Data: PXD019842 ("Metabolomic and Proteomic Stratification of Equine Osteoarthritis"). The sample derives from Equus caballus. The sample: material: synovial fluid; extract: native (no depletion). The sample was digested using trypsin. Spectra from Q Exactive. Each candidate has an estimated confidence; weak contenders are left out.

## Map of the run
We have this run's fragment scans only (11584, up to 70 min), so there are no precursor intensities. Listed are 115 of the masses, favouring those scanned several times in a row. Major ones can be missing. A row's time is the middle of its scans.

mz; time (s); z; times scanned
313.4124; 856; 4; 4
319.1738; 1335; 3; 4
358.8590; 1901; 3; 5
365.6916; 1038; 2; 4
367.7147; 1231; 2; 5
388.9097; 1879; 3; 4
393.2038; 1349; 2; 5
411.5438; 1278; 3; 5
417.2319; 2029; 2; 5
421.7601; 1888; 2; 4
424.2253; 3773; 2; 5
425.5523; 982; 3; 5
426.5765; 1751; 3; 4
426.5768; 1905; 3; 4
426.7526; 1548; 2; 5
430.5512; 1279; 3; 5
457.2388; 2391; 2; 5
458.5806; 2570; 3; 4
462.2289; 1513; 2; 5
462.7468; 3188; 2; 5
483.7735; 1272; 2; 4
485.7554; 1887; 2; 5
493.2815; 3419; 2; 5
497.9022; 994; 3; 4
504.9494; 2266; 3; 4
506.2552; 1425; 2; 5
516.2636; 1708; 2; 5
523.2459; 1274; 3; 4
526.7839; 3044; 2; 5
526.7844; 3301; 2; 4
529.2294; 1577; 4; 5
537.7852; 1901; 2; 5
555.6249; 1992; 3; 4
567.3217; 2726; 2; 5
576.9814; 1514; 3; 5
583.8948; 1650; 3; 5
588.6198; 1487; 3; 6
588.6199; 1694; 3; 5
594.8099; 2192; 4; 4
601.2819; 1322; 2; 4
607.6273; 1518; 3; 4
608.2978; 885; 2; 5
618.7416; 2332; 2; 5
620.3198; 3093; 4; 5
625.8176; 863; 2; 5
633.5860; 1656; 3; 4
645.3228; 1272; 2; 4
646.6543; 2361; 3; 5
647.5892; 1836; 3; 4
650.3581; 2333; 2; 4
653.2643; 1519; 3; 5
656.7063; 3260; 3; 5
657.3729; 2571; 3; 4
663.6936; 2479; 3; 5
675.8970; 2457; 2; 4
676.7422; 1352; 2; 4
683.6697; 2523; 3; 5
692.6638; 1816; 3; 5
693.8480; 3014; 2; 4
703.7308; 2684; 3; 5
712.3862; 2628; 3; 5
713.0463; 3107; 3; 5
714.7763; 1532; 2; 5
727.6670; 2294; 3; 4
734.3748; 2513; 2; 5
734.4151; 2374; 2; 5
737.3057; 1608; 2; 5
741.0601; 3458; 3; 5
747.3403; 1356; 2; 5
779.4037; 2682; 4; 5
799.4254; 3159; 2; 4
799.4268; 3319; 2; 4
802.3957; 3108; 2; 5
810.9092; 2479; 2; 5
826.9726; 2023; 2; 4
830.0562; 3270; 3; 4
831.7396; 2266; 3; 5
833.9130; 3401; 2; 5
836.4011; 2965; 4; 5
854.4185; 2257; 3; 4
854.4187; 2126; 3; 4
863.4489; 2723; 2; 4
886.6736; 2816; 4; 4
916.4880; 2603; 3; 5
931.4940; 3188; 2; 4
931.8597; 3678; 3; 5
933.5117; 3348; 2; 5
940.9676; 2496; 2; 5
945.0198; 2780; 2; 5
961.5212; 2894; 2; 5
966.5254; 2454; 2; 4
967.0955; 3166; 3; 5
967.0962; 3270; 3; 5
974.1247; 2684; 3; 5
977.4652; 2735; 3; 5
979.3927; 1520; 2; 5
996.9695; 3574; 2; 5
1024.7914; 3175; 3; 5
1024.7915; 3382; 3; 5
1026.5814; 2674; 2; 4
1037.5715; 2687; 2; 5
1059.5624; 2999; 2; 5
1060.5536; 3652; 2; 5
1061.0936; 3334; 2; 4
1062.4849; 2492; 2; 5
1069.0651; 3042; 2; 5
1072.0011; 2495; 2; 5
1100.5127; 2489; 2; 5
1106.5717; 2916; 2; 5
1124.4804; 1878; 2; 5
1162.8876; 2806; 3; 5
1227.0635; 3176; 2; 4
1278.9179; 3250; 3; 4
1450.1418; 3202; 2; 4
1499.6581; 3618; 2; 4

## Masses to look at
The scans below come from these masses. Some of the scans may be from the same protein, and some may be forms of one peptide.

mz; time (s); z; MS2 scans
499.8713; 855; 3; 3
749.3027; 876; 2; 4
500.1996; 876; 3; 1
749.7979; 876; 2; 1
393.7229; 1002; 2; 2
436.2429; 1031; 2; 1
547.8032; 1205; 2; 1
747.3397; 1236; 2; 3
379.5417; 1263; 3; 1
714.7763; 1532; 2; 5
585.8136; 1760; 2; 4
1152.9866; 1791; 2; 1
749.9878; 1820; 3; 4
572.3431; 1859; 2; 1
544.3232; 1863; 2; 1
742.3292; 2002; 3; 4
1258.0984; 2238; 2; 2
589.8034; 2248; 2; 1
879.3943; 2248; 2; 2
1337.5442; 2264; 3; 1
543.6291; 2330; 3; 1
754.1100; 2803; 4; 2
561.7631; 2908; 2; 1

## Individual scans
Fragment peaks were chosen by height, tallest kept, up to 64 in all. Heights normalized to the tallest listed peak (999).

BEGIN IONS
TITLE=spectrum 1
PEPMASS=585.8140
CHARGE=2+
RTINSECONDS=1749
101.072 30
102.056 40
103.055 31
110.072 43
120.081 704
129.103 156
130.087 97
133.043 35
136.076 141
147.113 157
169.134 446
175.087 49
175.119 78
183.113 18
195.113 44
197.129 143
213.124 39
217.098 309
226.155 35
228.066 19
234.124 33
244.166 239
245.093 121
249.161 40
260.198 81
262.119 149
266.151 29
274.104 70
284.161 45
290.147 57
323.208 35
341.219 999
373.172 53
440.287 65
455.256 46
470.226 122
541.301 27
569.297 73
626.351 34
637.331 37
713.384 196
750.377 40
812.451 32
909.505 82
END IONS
Candidate sequences: {"FNPVSGEVPPK": "99%"}
Fragment annotation: y1 +K = 147.113, y2 +P = 244.166, y3 +P = 341.219, y4 +V = 440.287, y6 +GE = 626.351, y7 +S = 713.384, y8 +V = 812.451, y9 +P = 909.505, y9++ = 455.256, b2 +FN = 262.119, y1-H2O = 129.103, y1-NH3 = 130.087, y2-H2O = 226.155, y3-H2O = 323.208, b2-NH3 = 245.093, a2 = 234.124, internal PV-CO = 169.134, internal PP = 195.113, internal PV = 197.129, internal PVS-H2O = 266.151, internal SGE = 274.104, internal PVS = 284.161, internal VSGE = 373.172, internal PVSGE = 470.226, internal PVSGEV = 569.297, immonium E = 102.056, immonium F = 120.081

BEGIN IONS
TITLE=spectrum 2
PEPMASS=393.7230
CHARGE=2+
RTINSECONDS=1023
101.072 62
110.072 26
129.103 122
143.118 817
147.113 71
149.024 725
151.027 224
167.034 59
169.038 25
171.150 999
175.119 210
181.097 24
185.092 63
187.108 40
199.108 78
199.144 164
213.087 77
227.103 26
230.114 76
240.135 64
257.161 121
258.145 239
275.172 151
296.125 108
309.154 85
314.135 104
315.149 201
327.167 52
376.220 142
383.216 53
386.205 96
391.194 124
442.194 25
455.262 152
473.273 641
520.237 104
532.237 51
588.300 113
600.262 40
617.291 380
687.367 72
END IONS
Candidate sequences: {"VVDPTQK": "99%"}
Fragment annotation: y1 +K = 147.113, y2 +Q = 275.172, y3 +T = 376.220, y4 +P = 473.273, y5 +D = 588.300, y6 +V = 687.367, b2 +VV = 199.144, y1-H2O = 129.103, y2-H2O = 257.161, y2-NH3 = 258.145, y4-H2O = 455.262, a2 = 171.150, internal DPT-H2O = 296.125, internal PTQ-H2O = 309.154, internal DPT = 314.135, internal PTQ = 327.167, internal DPTQ = 442.194, immonium Q = 101.072

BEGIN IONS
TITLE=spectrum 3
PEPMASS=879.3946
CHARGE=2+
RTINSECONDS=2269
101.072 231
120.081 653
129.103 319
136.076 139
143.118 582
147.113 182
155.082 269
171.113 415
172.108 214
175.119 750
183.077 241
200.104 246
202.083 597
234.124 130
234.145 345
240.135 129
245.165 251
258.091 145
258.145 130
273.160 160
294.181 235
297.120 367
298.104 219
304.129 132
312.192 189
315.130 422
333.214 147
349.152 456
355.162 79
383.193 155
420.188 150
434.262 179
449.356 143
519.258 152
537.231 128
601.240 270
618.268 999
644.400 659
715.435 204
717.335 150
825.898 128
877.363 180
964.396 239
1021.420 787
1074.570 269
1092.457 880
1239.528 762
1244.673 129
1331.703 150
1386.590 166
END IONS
Candidate sequences: {"AVSNFFAGSC(+57.02)VPC(+57.02)ADR": "99%"}
Fragment annotation: y1 +R = 175.119, y5 = 618.268, y6 +V = 717.335, y7 +C(+57.02) = 877.363, y8 +S = 964.396, y9 +G = 1021.420, y10 +A = 1092.457, y11 +F = 1239.528, y12 +F = 1386.590, b2 +AV = 171.113, b3 +S = 258.145, b5 +NF = 519.258, y5-NH3 = 601.240, b3-H2O = 240.135, b4-NH3 = 355.162, a2 = 143.118, internal SN = 202.083, internal PC(+57.02) = 258.091, internal SNF = 349.152, immonium F = 120.081
Apparently also in the isolation window: QADLSGITEEAPLTVSK (2+, m/z 879.96): y1 = 147.113, b2 = 200.104, y2 = 234.145, b3 = 315.130, y3 = 333.214, y4 = 434.262, y6 = 644.400, y7 = 715.435, y10 = 1074.570, y12 = 1244.673, y13 = 1331.703

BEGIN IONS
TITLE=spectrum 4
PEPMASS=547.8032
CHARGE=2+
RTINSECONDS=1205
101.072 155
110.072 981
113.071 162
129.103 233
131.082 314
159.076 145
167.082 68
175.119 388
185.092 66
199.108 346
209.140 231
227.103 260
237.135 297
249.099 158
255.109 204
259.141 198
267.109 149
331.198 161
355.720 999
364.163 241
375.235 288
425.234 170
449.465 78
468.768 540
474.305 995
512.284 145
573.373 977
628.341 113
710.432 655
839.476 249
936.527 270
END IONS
Candidate sequences: {"ASPEHVVVTR": "99%"}
Fragment annotation: y1 +R = 175.119, y3 +VT = 375.235, y4 +V = 474.305, y5 +V = 573.373, y6 +H = 710.432, y6++ = 355.720, y7 +E = 839.476, y8 +P = 936.527, y8++ = 468.768, y9++ +S = 512.284, b2 +AS = 159.076, y2-NH3 = 259.141, a2 = 131.082, internal SP-H2O = 167.082, internal SP = 185.092, internal PE-CO = 199.108, internal HV-CO = 209.140, internal PE = 227.103, internal HV = 237.135, internal EH-H2O = 249.099, internal EH = 267.109, internal PEH = 364.163, immonium H = 110.072

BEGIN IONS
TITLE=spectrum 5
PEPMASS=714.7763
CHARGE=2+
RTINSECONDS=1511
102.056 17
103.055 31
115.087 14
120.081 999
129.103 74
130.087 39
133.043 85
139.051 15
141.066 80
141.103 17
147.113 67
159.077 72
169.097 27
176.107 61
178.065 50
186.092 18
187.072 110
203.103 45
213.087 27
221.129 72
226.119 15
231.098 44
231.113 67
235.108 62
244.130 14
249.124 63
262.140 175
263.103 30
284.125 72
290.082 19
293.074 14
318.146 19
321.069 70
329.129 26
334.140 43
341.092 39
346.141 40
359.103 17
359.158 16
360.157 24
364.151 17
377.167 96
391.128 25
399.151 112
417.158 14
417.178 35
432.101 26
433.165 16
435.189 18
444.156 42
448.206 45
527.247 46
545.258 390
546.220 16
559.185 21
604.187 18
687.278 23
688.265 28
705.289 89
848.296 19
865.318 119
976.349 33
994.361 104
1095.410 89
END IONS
Candidate sequences: {"ADFTEC(+57.02)C(+57.02)PADDK": "99%"}
Fragment annotation: y1 +K = 147.113, y2 +D = 262.140, y3 +D = 377.167, y4 +A = 448.206, y5 +P = 545.258, y6 +C(+57.02) = 705.289, y7 +C(+57.02) = 865.318, y7++ = 433.165, y8 +E = 994.361, y9 +T = 1095.410, b2 +AD = 187.072, b3 +F = 334.140, b4 +T = 435.189, y1-H2O = 129.103, y1-NH3 = 130.087, y2-H2O = 244.130, y3-H2O = 359.158, y5-H2O = 527.247, y6-H2O = 687.278, y6-NH3 = 688.265, y7-NH3 = 848.296, y8-H2O = 976.349, b4-H2O = 417.178, b5-H2O = 546.220, a2 = 159.077, internal PA-CO = 141.103, internal PA = 169.097, internal TE-CO = 203.103, internal TE-H2O = 213.087, internal FT-CO = 221.129, internal TE = 231.098, internal FT-H2O = 231.113, internal DF-CO = 235.108, internal FT = 249.124, internal DF = 263.103, internal PAD = 284.125, internal EC(+57.02) = 290.082, internal C(+57.02)C(+57.02)-CO = 293.074, internal C(+57.02)C(+57.02) = 321.069, internal C(+57.02)PA = 329.129, internal DFT-H2O = 346.141, internal DFT = 364.151, internal TEC(+57.02) = 391.128, internal PADD = 399.151, internal C(+57.02)PAD = 444.156, immonium E = 102.056, immonium F = 120.081, immonium C(cam) = 133.043

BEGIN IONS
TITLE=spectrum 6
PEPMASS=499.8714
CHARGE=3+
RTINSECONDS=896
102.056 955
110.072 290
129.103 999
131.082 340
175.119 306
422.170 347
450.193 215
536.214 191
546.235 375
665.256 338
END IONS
Candidate sequences: {"KC(+57.02)AADESAENC(+57.02)DK": "90%"}
Fragment annotation: y3 +C(+57.02)DK = 422.170, y4 +N = 536.214, y5 +E = 665.256, b5 = 546.235, y1-H2O = 129.103, immonium E = 102.056

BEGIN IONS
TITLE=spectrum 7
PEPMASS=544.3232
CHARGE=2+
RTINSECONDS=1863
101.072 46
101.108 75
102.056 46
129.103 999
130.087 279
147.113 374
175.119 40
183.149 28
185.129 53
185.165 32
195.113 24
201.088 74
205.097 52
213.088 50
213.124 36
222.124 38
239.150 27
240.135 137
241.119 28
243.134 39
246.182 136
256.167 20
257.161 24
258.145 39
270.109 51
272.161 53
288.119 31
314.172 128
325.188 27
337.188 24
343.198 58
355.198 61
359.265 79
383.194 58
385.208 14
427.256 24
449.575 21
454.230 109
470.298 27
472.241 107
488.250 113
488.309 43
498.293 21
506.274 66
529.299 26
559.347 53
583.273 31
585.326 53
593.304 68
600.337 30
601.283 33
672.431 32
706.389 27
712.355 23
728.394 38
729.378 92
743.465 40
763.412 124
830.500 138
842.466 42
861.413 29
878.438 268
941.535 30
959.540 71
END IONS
Candidate sequences: {"KQ(+0.98)SALAELVK": "99%"}
Fragment annotation: y1 +K = 147.113, y2 +V = 246.182, y3 +L = 359.265, y4 +E = 488.309, y5 +A = 559.347, y6 +L = 672.431, y7 +A = 743.465, y8 +S = 830.500, y9 +Q(+0.98) = 959.540, b2 +KQ(+0.98) = 258.145, b5 +SAL = 529.299, b6 +A = 600.337, b7 +E = 729.378, b8 +L = 842.466, b9 +V = 941.535, y1-H2O = 129.103, y1-NH3 = 130.087, y4-H2O = 470.298, b2-H2O = 240.135, b2-NH3 = 241.119, b7-NH3 = 712.355, a1 = 101.108, internal ALA = 256.167, internal Q(+0.98)SA-H2O = 270.109, internal SAL = 272.161, internal Q(+0.98)SA = 288.119, internal LAE = 314.172, internal SALA = 343.198, internal ALAE = 385.208, internal LAEL = 427.256, immonium E = 102.056

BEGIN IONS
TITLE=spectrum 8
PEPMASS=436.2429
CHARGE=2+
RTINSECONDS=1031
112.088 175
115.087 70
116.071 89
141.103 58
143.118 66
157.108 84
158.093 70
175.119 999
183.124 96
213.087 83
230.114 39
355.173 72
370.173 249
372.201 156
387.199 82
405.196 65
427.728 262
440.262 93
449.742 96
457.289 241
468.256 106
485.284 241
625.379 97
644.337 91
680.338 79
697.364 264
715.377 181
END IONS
Candidate sequences: {"RASGIPDR": "99%"}
Fragment annotation: y1 +R = 175.119, y3 +PD = 387.199, y6 +SGI = 644.337, y7 +A = 715.377, b4 = 372.201, b5 +I = 485.284, b7 +PD = 697.364, y1-H2O = 157.108, y1-NH3 = 158.093, y3-NH3 = 370.173, b4-NH3 = 355.173, b5-NH3 = 468.256, b7-NH3 = 680.338, a5 = 457.289, prec-NH3++ = 427.728, internal PD = 213.087, immonium R-NH3 = 112.088

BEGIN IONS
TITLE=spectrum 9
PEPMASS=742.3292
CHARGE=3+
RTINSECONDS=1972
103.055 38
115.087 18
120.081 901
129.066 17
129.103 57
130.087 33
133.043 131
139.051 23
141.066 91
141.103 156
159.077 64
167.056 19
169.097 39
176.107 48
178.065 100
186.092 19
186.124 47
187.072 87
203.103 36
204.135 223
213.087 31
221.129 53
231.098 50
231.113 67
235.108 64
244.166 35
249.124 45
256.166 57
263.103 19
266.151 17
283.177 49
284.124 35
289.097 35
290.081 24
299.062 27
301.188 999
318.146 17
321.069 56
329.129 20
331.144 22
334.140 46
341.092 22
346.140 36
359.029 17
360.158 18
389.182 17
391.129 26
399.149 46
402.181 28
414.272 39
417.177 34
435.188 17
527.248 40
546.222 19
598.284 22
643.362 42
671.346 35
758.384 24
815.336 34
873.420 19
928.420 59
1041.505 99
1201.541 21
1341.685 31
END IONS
Candidate sequences: no confident match

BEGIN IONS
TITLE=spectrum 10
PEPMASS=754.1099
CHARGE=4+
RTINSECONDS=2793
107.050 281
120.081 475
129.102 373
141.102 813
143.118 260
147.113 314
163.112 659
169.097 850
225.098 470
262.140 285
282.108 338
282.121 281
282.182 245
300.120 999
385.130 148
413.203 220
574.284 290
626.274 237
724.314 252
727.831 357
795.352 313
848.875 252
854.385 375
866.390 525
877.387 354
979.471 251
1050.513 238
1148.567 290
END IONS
Candidate sequences: {"SHC(+57.02)IAE(+57.02)VKEDDLPSDLPALAADFAEDK": "30%", "SH(+57.02)C(+57.02)IAEVKEDDLPSDLPALAADFAEDK": "20%", "something else": "50%"}
Fragment annotation (first sequence): y1 +K = 147.113, y2 +D = 262.140, y6 = 724.314, y7 +A = 795.352, y8 +A = 866.390, y9 +L = 979.471, y10 +A = 1050.513, y11++ +P = 574.284, b2 +SH = 225.098, b3 +C(+57.02) = 385.130, b7 = 854.385, b12++ = 727.831, b15++ +PSD = 877.387, y1-H2O = 129.102, internal PA-CO = 141.102, internal PA = 169.097, internal PSD-H2O = 282.108, internal LPA = 282.182, internal PSD = 300.120, internal DLPS = 413.203, immonium F = 120.081

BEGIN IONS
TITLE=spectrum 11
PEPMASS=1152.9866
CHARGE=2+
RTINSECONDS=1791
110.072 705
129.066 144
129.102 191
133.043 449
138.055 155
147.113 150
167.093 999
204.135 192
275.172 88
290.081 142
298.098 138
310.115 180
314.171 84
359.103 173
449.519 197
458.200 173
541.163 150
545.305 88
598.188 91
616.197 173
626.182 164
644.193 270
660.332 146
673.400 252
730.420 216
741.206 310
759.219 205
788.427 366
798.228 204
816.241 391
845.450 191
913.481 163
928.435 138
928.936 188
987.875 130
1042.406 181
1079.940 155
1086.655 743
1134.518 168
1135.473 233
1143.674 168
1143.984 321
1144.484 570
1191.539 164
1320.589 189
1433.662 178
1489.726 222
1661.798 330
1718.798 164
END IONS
Candidate sequences: {"EC(+57.02)C(+57.02)H(+57.02)GDLLEC(+57.02)ADDRADLAK": "30%", "EC(+57.02)C(+57.02)HGDLLE(+57.02)C(+57.02)ADDRADLAK": "15%", "EC(+57.02)C(+57.02)HGDLLEC(+57.02)AD(+57.02)DRADLAK": "10%", "EC(+57.02)C(+57.02)HGD(+57.02)LLEC(+57.02)ADDRADLAK": "5%", "something else": "40%"}
Fragment annotation (first sequence): y1 +K = 147.113, y6 = 673.400, y7 +D = 788.427, y10 +C(+57.02)AD = 1134.518, y13 +LLE = 1489.726, y16++ +H(+57.02)GD = 928.435, b2 +EC(+57.02) = 290.081, b4 +C(+57.02)H(+57.02) = 644.193, b6 +GD = 816.241, b8 +LL = 1042.406, b16++ = 987.875, b18++ +LA = 1079.940, y1-H2O = 129.102, b4-H2O = 626.182, b6-H2O = 798.228, a4 = 616.197, prec-H2O++ = 1143.984, prec-NH3++ = 1144.484, internal ADDR = 458.200, immonium H = 110.072, immonium C(cam) = 133.043, y16++ isotope = 928.936

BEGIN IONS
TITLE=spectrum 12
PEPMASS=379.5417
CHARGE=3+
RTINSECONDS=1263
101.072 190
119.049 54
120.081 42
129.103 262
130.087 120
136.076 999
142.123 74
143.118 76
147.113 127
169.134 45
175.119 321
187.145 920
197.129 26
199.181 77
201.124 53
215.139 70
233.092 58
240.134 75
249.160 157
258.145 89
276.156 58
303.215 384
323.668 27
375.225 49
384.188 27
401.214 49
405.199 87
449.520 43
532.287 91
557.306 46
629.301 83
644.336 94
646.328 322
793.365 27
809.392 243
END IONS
Candidate sequences: {"TLIYNNN(+0.98)KR": "95%"}
Fragment annotation: y1 +R = 175.119, y2 +K = 303.215, y4 +NN(+0.98) = 532.287, y5 +N = 646.328, y5++ = 323.668, y6 +Y = 809.392, y6++ = 405.199, b2 +TL = 215.139, y3-NH3 = 401.214, y5-NH3 = 629.301, b2-H2O = 197.129, a2 = 187.145, immonium Y = 136.076

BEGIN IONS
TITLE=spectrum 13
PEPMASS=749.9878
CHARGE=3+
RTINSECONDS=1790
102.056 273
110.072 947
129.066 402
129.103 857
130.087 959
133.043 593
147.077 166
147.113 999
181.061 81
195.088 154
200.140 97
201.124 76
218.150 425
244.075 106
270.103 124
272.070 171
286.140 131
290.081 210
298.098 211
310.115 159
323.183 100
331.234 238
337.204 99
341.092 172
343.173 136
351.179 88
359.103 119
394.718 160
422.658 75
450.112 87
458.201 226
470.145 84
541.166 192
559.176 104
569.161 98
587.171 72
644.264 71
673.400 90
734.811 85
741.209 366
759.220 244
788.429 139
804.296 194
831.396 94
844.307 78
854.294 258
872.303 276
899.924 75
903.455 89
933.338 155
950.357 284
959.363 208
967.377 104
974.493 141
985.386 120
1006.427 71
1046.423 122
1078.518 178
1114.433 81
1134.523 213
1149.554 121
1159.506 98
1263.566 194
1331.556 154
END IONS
Candidate sequences: {"EC(+57.02)C(+57.02)HGDLLEC(+57.02)ADDRADLAK": "99%"}
Fragment annotation: y1 +K = 147.113, y2 +A = 218.150, y3 +L = 331.234, y6 +RAD = 673.400, y6++ = 337.204, y7 +D = 788.429, y7++ = 394.718, y8 +D = 903.455, y9 +A = 974.493, y10 +C(+57.02) = 1134.523, y11 +E = 1263.566, y15++ = 831.396, y16++ +H = 899.924, b2 +EC(+57.02) = 290.081, b3 +C(+57.02) = 450.112, b4 +H = 587.171, b6 +GD = 759.220, b7 +L = 872.303, b8 +L = 985.386, b9 +E = 1114.433, b16++ = 959.363, y1-H2O = 129.103, y1-NH3 = 130.087, y2-H2O = 200.140, y2-NH3 = 201.124, b2-H2O = 272.070, b4-H2O = 569.161, b6-H2O = 741.209, b7-H2O = 854.294, b8-H2O = 967.377, b16-H2O++ = 950.357, a1 = 102.056, a4 = 559.176, a7 = 844.307, internal HG = 195.088, internal C(+57.02)H-CO = 270.103, internal GDL = 286.140, internal C(+57.02)H = 298.098, internal HGD = 310.115, internal DRA = 343.173, internal ADDR = 458.201, internal C(+57.02)HGD = 470.145, immonium H = 110.072, immonium C(cam) = 133.043

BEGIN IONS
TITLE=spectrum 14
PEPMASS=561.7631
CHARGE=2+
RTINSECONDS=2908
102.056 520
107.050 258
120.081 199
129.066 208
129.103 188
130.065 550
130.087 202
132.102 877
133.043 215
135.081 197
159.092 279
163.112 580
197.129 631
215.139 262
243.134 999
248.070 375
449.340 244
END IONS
Candidate sequences: {"EISC(+57.02)WSVEL": "30%", "something else": "70%"}
Fragment annotation: y1 +L = 132.102, b2 +EI = 243.134, a1 = 102.056, a2 = 215.139, internal SC(+57.02) = 248.070, immonium C(cam) = 133.043, immonium W = 159.092

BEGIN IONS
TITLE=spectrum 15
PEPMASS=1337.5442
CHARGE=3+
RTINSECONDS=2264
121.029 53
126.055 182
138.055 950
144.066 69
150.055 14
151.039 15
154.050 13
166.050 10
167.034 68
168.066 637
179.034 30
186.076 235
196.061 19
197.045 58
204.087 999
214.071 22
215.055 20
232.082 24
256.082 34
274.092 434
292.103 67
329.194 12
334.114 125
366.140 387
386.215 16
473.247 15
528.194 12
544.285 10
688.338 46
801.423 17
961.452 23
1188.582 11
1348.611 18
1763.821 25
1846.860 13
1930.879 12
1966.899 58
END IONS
Candidate sequences: unknown

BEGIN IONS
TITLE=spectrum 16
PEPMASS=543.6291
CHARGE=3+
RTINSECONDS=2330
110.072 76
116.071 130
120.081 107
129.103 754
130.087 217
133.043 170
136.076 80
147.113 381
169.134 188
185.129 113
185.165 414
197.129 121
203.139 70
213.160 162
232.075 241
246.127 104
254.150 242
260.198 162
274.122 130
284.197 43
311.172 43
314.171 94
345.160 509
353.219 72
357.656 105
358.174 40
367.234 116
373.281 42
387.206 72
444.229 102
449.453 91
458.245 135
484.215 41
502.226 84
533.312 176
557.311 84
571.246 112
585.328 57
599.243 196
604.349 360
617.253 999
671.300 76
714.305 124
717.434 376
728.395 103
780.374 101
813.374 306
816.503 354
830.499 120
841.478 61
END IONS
Candidate sequences: {"KNDSGDPVVIAC(+57.02)LIK": "99%"}
Fragment annotation: y1 +K = 147.113, y2 +I = 260.198, y3 +L = 373.281, y4 +C(+57.02) = 533.312, y5 +A = 604.349, y6 +I = 717.434, y7 +V = 816.503, b3 +KND = 358.174, b5 +SG = 502.226, b6 +D = 617.253, b7 +P = 714.305, b7++ = 357.656, b8 +V = 813.374, y1-H2O = 129.103, y1-NH3 = 130.087, b5-H2O = 484.215, b6-H2O = 599.243, internal PV-CO = 169.134, internal IA = 185.129, internal VI-CO = 185.165, internal PV = 197.129, internal VI = 213.160, internal AC(+57.02) = 232.075, internal C(+57.02)L-CO = 246.127, internal C(+57.02)L = 274.122, internal VIA = 284.197, internal IAC(+57.02) = 345.160, internal C(+57.02)LI = 387.206, internal VIAC(+57.02) = 444.229, internal IAC(+57.02)L = 458.245, immonium C(cam) = 133.043

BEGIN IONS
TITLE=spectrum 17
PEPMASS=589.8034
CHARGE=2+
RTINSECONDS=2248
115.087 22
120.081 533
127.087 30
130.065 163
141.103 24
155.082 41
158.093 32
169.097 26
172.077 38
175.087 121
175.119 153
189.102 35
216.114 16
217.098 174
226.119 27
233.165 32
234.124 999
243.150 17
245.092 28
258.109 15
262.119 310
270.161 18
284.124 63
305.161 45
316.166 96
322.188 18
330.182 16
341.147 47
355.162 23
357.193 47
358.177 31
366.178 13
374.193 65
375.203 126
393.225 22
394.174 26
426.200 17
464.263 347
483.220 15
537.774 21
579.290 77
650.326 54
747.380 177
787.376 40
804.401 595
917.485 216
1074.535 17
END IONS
Candidate sequences: {"NFIGPADAAFR": "99%"}
Fragment annotation: y1 +R = 175.119, y2 +F = 322.188, y3 +A = 393.225, y4 +A = 464.263, y5 +D = 579.290, y6 +A = 650.326, y7 +P = 747.380, y7++ = 374.193, y8 +G = 804.401, y9 +I = 917.485, b2 +NF = 262.119, b3 +I = 375.203, y1-NH3 = 158.093, y2-NH3 = 305.161, y8-NH3 = 787.376, b2-NH3 = 245.092, b3-H2O = 357.193, b3-NH3 = 358.177, a2 = 234.124, internal GP-CO = 127.087, internal PA-CO = 141.103, internal GP = 155.082, internal PA = 169.097, internal GPA = 226.119, internal ADA = 258.109, internal PAD = 284.124, internal GPAD = 341.147, internal PADA = 355.162, internal PADAA = 426.200, immonium F = 120.081

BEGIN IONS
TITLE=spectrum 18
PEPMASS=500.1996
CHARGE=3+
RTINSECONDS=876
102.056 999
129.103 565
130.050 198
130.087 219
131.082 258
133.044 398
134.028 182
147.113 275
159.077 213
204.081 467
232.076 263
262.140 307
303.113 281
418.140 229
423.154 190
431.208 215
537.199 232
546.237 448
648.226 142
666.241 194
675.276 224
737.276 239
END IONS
Against scan 6, this peptide measures about 0.98 Da heavier. Recurring here: scan 6's b5. Moved by the same mass: that scan's y4 to 537.199, y5 to 666.241.
Candidate sequences: {"KC(+57.02)AADESAEN(+0.98)C(+57.02)DK": "95%"}
Fragment annotation: y1 +K = 147.113, y2 +D = 262.140, y4 +N(+0.98)C(+57.02) = 537.199, y5 +E = 666.241, y6 +A = 737.276, b4 = 431.208, b5 +D = 546.237, b6 +E = 675.276, y1-H2O = 129.103, y1-NH3 = 130.087, y5-H2O = 648.226, internal C(+57.02)AA = 303.113, internal C(+57.02)AAD = 418.140, immonium E = 102.056, immonium C(cam) = 133.044

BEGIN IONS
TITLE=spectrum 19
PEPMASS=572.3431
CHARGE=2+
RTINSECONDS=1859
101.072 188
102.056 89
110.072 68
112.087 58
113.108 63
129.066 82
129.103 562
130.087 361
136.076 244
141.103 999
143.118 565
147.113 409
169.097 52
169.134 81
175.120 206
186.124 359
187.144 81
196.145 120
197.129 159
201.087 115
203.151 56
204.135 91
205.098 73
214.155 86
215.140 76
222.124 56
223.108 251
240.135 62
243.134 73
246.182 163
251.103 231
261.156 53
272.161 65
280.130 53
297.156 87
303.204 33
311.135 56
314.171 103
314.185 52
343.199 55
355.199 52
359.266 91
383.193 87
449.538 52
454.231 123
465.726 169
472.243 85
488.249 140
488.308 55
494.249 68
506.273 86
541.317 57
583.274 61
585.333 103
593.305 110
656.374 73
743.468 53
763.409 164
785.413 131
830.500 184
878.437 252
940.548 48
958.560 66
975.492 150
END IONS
Compared with scan 7, this peptide measures about 56.04 Da heavier. Recurring here: scan 7's y1, y2, y3, y4, y7 and y8. Moved by the same mass: that scan's b2 to 314.185, b5 to 585.333, b6 to 656.374, b7 to 785.413.
Candidate sequences: {"K(+57.02)QSALAELVK": "50%", "(+57.02)-KQSALAELVK": "35%"}
Fragment annotation (first sequence): y1 +K = 147.113, y2 +V = 246.182, y3 +L = 359.266, y4 +E = 488.308, y7 +ALA = 743.468, y8 +S = 830.500, y9 +Q = 958.560, b2 +K(+57.02)Q = 314.185, b5 +SAL = 585.333, b6 +A = 656.374, b7 +E = 785.413, y1-H2O = 129.103, y1-NH3 = 130.087, y9-H2O = 940.548, b2-NH3 = 297.156, internal SAL = 272.161, internal LAE = 314.171, internal SALA = 343.199, immonium Q = 101.072, immonium E = 102.056

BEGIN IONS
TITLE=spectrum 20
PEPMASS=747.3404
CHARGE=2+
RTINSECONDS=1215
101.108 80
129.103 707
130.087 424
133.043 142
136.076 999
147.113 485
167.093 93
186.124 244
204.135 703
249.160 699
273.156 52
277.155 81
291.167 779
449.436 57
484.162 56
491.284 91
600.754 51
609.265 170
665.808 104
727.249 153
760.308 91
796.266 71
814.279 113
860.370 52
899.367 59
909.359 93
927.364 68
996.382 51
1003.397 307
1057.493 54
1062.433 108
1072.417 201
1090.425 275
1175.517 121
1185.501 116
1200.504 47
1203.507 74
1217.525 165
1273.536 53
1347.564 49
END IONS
Candidate sequences: {"YIC(+57.02)EH(+57.02)QDSISGK": "55%", "YIC(+57.02)E(+57.02)HQDSISGK": "15%", "something else": "30%"}
Fragment annotation (first sequence): y1 +K = 147.113, y2 +G = 204.135, y3 +S = 291.167, y5 +SI = 491.284, y9 = 1057.493, y10 +C(+57.02) = 1217.525, y10++ = 609.265, y11++ +I = 665.808, b2 +YI = 277.155, b5 +C(+57.02)EH(+57.02) = 760.308, b7 +QD = 1003.397, b8 +S = 1090.425, b9 +I = 1203.507, b11 +SG = 1347.564, y1-H2O = 129.103, y1-NH3 = 130.087, y2-H2O = 186.124, y3-H2O = 273.156, y10-NH3 = 1200.504, y10-NH3++ = 600.754, b8-H2O = 1072.417, b9-H2O = 1185.501, a2 = 249.160, a8 = 1062.433, a9 = 1175.517, internal C(+57.02)EH(+57.02) = 484.162, immonium K = 101.108, immonium C(cam) = 133.043, immonium Y = 136.076

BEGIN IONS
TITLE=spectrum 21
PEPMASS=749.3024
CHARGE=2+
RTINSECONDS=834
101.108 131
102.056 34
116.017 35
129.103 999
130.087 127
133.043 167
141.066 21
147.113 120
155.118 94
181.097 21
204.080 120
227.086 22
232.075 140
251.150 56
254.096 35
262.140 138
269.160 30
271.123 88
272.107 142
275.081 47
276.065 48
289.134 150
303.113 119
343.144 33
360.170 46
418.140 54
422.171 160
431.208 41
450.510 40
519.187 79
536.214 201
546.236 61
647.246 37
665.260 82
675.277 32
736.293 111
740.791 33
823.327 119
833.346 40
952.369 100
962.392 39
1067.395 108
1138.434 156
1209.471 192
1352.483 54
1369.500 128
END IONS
The same neutral mass as scan 6, at another charge. Recurring here: scan 6's b5, y3, y4 and y5.
Candidate sequences: {"KC(+57.02)AADESAENC(+57.02)DK": "99%"}
Fragment annotation: y1 +K = 147.113, y2 +D = 262.140, y3 +C(+57.02) = 422.171, y4 +N = 536.214, y5 +E = 665.260, y6 +A = 736.293, y7 +S = 823.327, y8 +E = 952.369, y9 +D = 1067.395, y10 +A = 1138.434, y11 +A = 1209.471, y12 +C(+57.02) = 1369.500, b2 +KC(+57.02) = 289.134, b3 +A = 360.170, b4 +A = 431.208, b5 +D = 546.236, b6 +E = 675.277, b8 +SA = 833.346, b9 +E = 962.392, y1-H2O = 129.103, y1-NH3 = 130.087, y4-NH3 = 519.187, y5-H2O = 647.246, y12-NH3 = 1352.483, b2-H2O = 271.123, b2-NH3 = 272.107, b3-NH3 = 343.144, a1 = 101.108, prec-NH3++ = 740.791, internal C(+57.02)A-CO = 204.080, internal C(+57.02)A = 232.075, internal NC(+57.02) = 275.081, internal C(+57.02)D = 276.065, internal C(+57.02)AA = 303.113, internal C(+57.02)AAD = 418.140, immonium E = 102.056, immonium C(cam) = 133.043

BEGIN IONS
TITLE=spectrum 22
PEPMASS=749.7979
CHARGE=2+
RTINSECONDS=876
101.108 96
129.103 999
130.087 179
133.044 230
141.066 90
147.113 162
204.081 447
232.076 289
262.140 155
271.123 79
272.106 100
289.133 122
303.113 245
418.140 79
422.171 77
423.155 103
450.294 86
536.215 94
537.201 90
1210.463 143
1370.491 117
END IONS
Same neutral mass as scan 18, in a different charge state and at about the same time. The peaks in common include scan 18's y1, y2 and y4.
Candidate sequences: {"KC(+57.02)AADESAEN(+0.98)C(+57.02)DK": "85%", "something else": "15%"}
Fragment annotation: y1 +K = 147.113, y2 +D = 262.140, y3 +C(+57.02) = 422.171, y4 +N(+0.98) = 537.201, y11 = 1210.463, y12 +C(+57.02) = 1370.491, b2 +KC(+57.02) = 289.133, y1-H2O = 129.103, y1-NH3 = 130.087, b2-H2O = 271.123, b2-NH3 = 272.106, a1 = 101.108, internal C(+57.02)AA = 303.113, internal C(+57.02)AAD = 418.140, immonium C(cam) = 133.044

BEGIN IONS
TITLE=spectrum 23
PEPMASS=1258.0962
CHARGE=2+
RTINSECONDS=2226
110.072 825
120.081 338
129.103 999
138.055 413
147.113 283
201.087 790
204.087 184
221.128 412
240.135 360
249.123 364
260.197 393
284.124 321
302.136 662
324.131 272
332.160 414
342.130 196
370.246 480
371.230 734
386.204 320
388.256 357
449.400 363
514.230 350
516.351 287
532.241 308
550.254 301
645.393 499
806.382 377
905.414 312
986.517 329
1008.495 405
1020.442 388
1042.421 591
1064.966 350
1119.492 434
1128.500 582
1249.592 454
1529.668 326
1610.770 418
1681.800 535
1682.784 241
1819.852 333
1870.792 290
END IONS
Candidate sequences: {"AETFTFHADIC(+57.02)TLPEDEKQIK and a sodium ion in place of a proton (+21.982 Da), position not fixed by the fragments": "90%"}
Fragment annotation: y1 +K = 147.113, y2 +I = 260.197, y3 +Q = 388.256, y4 +K = 516.351, y5 +E = 645.393, y8 +PED = 986.517, y13 = 1610.770, y14 +A = 1681.800, b2 +AE = 201.087, b3 +T = 302.136, b5 +FT = 550.254, b8 +FHA = 905.414, b9 +D(+21.98) = 1042.421, b13 = 1529.668, b16 +PED = 1870.792, b19++ +EKQ = 1128.500, y1-H2O = 129.103, y3-H2O = 370.246, y3-NH3 = 371.230, b3-H2O = 284.124, b5-H2O = 532.241, b19-H2O++ = 1119.492, internal TF-CO = 221.128, internal TF = 249.123, internal PED = 342.130, internal EKQ = 386.204, immonium H = 110.072, immonium F = 120.081

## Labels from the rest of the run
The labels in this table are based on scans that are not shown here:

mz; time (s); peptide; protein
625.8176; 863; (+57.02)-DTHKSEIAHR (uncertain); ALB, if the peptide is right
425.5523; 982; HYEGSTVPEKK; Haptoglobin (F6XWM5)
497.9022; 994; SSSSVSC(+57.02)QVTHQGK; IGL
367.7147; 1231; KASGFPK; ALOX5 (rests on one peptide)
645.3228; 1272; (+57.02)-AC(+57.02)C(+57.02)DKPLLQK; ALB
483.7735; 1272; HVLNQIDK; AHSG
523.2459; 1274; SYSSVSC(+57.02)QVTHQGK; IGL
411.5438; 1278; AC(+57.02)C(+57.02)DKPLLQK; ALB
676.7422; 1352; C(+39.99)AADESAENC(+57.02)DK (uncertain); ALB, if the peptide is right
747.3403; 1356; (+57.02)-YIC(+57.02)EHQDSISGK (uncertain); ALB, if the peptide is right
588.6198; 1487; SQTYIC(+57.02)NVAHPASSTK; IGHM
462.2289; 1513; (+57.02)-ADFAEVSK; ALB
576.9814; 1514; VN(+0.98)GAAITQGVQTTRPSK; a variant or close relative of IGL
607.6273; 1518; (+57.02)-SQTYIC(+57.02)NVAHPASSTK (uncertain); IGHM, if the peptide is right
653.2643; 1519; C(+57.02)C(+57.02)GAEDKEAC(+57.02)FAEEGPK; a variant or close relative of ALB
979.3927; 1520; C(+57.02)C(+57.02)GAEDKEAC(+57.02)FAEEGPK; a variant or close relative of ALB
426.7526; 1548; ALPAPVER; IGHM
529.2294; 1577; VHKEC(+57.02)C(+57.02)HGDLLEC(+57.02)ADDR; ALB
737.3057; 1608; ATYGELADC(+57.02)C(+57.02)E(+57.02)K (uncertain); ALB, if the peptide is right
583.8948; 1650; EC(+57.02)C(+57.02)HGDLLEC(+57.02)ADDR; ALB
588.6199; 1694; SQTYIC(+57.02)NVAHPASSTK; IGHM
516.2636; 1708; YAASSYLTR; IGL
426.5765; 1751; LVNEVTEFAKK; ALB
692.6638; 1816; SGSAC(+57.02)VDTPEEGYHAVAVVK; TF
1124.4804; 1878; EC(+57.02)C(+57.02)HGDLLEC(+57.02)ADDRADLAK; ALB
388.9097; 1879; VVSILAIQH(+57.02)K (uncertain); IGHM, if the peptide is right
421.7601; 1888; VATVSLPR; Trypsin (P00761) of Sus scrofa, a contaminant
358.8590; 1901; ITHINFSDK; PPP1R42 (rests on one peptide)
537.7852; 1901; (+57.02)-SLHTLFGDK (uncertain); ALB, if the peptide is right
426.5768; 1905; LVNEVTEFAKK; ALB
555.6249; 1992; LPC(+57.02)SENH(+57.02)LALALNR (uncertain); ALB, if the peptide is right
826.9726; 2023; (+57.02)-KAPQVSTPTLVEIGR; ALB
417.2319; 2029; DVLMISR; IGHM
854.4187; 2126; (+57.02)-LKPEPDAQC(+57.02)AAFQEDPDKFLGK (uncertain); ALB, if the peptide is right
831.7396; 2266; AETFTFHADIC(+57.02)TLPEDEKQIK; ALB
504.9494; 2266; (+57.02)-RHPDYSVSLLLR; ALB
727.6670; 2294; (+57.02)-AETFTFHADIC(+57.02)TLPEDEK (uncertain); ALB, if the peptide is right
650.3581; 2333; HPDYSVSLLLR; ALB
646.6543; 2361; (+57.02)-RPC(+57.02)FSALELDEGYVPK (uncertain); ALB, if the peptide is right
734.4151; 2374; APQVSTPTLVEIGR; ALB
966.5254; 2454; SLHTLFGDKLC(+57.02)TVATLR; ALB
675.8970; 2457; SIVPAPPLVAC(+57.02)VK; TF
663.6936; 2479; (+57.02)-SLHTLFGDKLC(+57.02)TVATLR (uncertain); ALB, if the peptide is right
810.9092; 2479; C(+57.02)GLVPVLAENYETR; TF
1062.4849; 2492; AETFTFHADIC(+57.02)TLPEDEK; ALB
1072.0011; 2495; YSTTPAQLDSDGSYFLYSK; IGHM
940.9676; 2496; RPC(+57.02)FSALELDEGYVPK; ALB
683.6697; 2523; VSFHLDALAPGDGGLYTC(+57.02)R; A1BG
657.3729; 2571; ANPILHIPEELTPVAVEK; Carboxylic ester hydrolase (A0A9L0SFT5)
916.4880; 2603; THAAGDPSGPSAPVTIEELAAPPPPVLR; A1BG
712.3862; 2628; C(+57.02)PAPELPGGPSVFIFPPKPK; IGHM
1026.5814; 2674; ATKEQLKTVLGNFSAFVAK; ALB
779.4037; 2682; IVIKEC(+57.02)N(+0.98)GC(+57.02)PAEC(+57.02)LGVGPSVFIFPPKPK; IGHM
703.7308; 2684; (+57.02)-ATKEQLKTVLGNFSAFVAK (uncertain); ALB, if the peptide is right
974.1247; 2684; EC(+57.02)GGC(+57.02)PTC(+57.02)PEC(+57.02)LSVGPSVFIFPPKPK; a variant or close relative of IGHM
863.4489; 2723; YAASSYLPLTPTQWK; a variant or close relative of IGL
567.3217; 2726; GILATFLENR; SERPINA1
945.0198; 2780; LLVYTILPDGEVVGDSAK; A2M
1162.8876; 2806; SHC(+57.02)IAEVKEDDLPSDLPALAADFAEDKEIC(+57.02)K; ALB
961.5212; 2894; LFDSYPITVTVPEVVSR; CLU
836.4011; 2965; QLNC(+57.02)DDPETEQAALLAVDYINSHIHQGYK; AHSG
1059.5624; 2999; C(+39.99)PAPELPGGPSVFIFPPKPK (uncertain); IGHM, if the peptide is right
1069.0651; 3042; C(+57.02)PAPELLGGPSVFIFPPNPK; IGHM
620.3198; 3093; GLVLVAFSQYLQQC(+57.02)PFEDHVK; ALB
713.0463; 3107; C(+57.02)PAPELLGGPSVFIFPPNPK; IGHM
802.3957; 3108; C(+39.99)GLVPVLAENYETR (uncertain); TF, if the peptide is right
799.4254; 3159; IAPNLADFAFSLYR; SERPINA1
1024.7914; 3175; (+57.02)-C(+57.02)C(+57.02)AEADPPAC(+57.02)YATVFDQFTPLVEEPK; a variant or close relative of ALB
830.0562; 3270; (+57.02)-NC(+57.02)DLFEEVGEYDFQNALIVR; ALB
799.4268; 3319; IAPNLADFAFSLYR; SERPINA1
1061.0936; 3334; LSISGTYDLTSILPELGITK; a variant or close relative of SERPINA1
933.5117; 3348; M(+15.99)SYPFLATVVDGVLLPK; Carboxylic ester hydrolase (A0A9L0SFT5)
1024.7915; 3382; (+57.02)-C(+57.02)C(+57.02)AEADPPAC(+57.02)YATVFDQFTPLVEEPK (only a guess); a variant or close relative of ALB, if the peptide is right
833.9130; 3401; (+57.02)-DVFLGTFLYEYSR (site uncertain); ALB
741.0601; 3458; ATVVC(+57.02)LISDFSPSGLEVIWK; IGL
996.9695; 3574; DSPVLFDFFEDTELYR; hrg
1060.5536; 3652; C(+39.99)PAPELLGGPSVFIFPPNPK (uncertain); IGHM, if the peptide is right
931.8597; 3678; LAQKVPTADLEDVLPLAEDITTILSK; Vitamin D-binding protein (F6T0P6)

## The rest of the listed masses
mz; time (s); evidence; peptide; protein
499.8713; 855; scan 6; KC(+57.02)AADESAENC(+57.02)DK; ALB
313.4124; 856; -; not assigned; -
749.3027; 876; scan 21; KC(+57.02)AADESAENC(+57.02)DK; ALB
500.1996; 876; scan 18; KC(+57.02)AADESAEN(+0.98)C(+57.02)DK; ALB
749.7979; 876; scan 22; KC(+57.02)AADESAEN(+0.98)C(+57.02)DK; ALB
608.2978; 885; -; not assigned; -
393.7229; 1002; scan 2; VVDPTQK; SERPINA1
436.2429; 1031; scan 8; RASGIPDR; a variant or close relative of IGL
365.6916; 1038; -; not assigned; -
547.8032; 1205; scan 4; ASPEHVVVTR; ITIH4
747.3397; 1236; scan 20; YIC(+57.02)EH(+57.02)QDSISGK (uncertain); ALB, if the peptide is right
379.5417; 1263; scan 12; TLIYNNN(+0.98)KR; a variant or close relative of IGL
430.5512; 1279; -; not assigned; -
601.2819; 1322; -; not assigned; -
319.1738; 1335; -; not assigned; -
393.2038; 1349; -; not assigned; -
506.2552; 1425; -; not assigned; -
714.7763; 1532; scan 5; ADFTEC(+57.02)C(+57.02)PADDK; ALB
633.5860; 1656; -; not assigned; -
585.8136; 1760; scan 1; FNPVSGEVPPK; HPX
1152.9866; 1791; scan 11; EC(+57.02)C(+57.02)H(+57.02)GDLLEC(+57.02)ADDRADLAK (only a guess); ALB, if the peptide is right
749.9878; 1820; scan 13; EC(+57.02)C(+57.02)HGDLLEC(+57.02)ADDRADLAK; ALB
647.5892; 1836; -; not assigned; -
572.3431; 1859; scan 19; K(+57.02)QSALAELVK (site uncertain); ALB
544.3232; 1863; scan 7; KQ(+0.98)SALAELVK; ALB
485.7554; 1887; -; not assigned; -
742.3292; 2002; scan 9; not assigned; -
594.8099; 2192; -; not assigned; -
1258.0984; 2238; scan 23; AETFTFHADIC(+57.02)TLPEDEKQIK and a sodium ion in place of a proton (+21.982 Da), position not fixed by the fragments; ALB
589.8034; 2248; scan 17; NFIGPADAAFR; HPX
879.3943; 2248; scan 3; AVSNFFAGSC(+57.02)VPC(+57.02)ADR; TF
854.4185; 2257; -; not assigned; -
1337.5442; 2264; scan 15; not assigned; -
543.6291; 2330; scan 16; KNDSGDPVVIAC(+57.02)LIK; Ig-like domain-containing protein (H9GZV1)
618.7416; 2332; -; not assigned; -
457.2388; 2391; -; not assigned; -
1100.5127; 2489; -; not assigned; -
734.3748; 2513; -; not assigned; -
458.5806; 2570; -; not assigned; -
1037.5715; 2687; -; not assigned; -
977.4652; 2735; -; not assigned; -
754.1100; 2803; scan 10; SHC(+57.02)IAE(+57.02)VKEDDLPSDLPALAADFAEDK (only a guess); ALB, if the peptide is right
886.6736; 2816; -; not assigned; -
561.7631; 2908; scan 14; EISC(+57.02)WSVEL (only a guess); ITIH4, if the peptide is right
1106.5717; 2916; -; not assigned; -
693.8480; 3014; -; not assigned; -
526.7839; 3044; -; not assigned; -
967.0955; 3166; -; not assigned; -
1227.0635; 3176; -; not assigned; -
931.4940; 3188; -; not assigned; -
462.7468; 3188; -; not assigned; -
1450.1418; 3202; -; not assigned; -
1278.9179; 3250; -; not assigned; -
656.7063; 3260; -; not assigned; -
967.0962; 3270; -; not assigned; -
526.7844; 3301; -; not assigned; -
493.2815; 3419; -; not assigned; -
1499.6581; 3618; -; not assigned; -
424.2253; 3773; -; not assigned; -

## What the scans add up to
- Scans 1 and 17: 2 peptides of Hemopexin (HPX, F6X1I8). These scans cover residues 94-104 and 211-221 of its 462 residues.
- Scans 5, 6, 7, 13, 18, 19, 21, 22 and 23: 5 peptides of Albumin (ALB, P35747). These scans cover residues 76-88, 186-197, 267-285 and 527-557 of its 607 residues. Scans 10, 11 and 20 may belong here too.
- Scans 8 and 12: 2 peptides of Immmunoglobulin lambda light chain variable region (IGL, A0A0A1E981) or of its close relatives.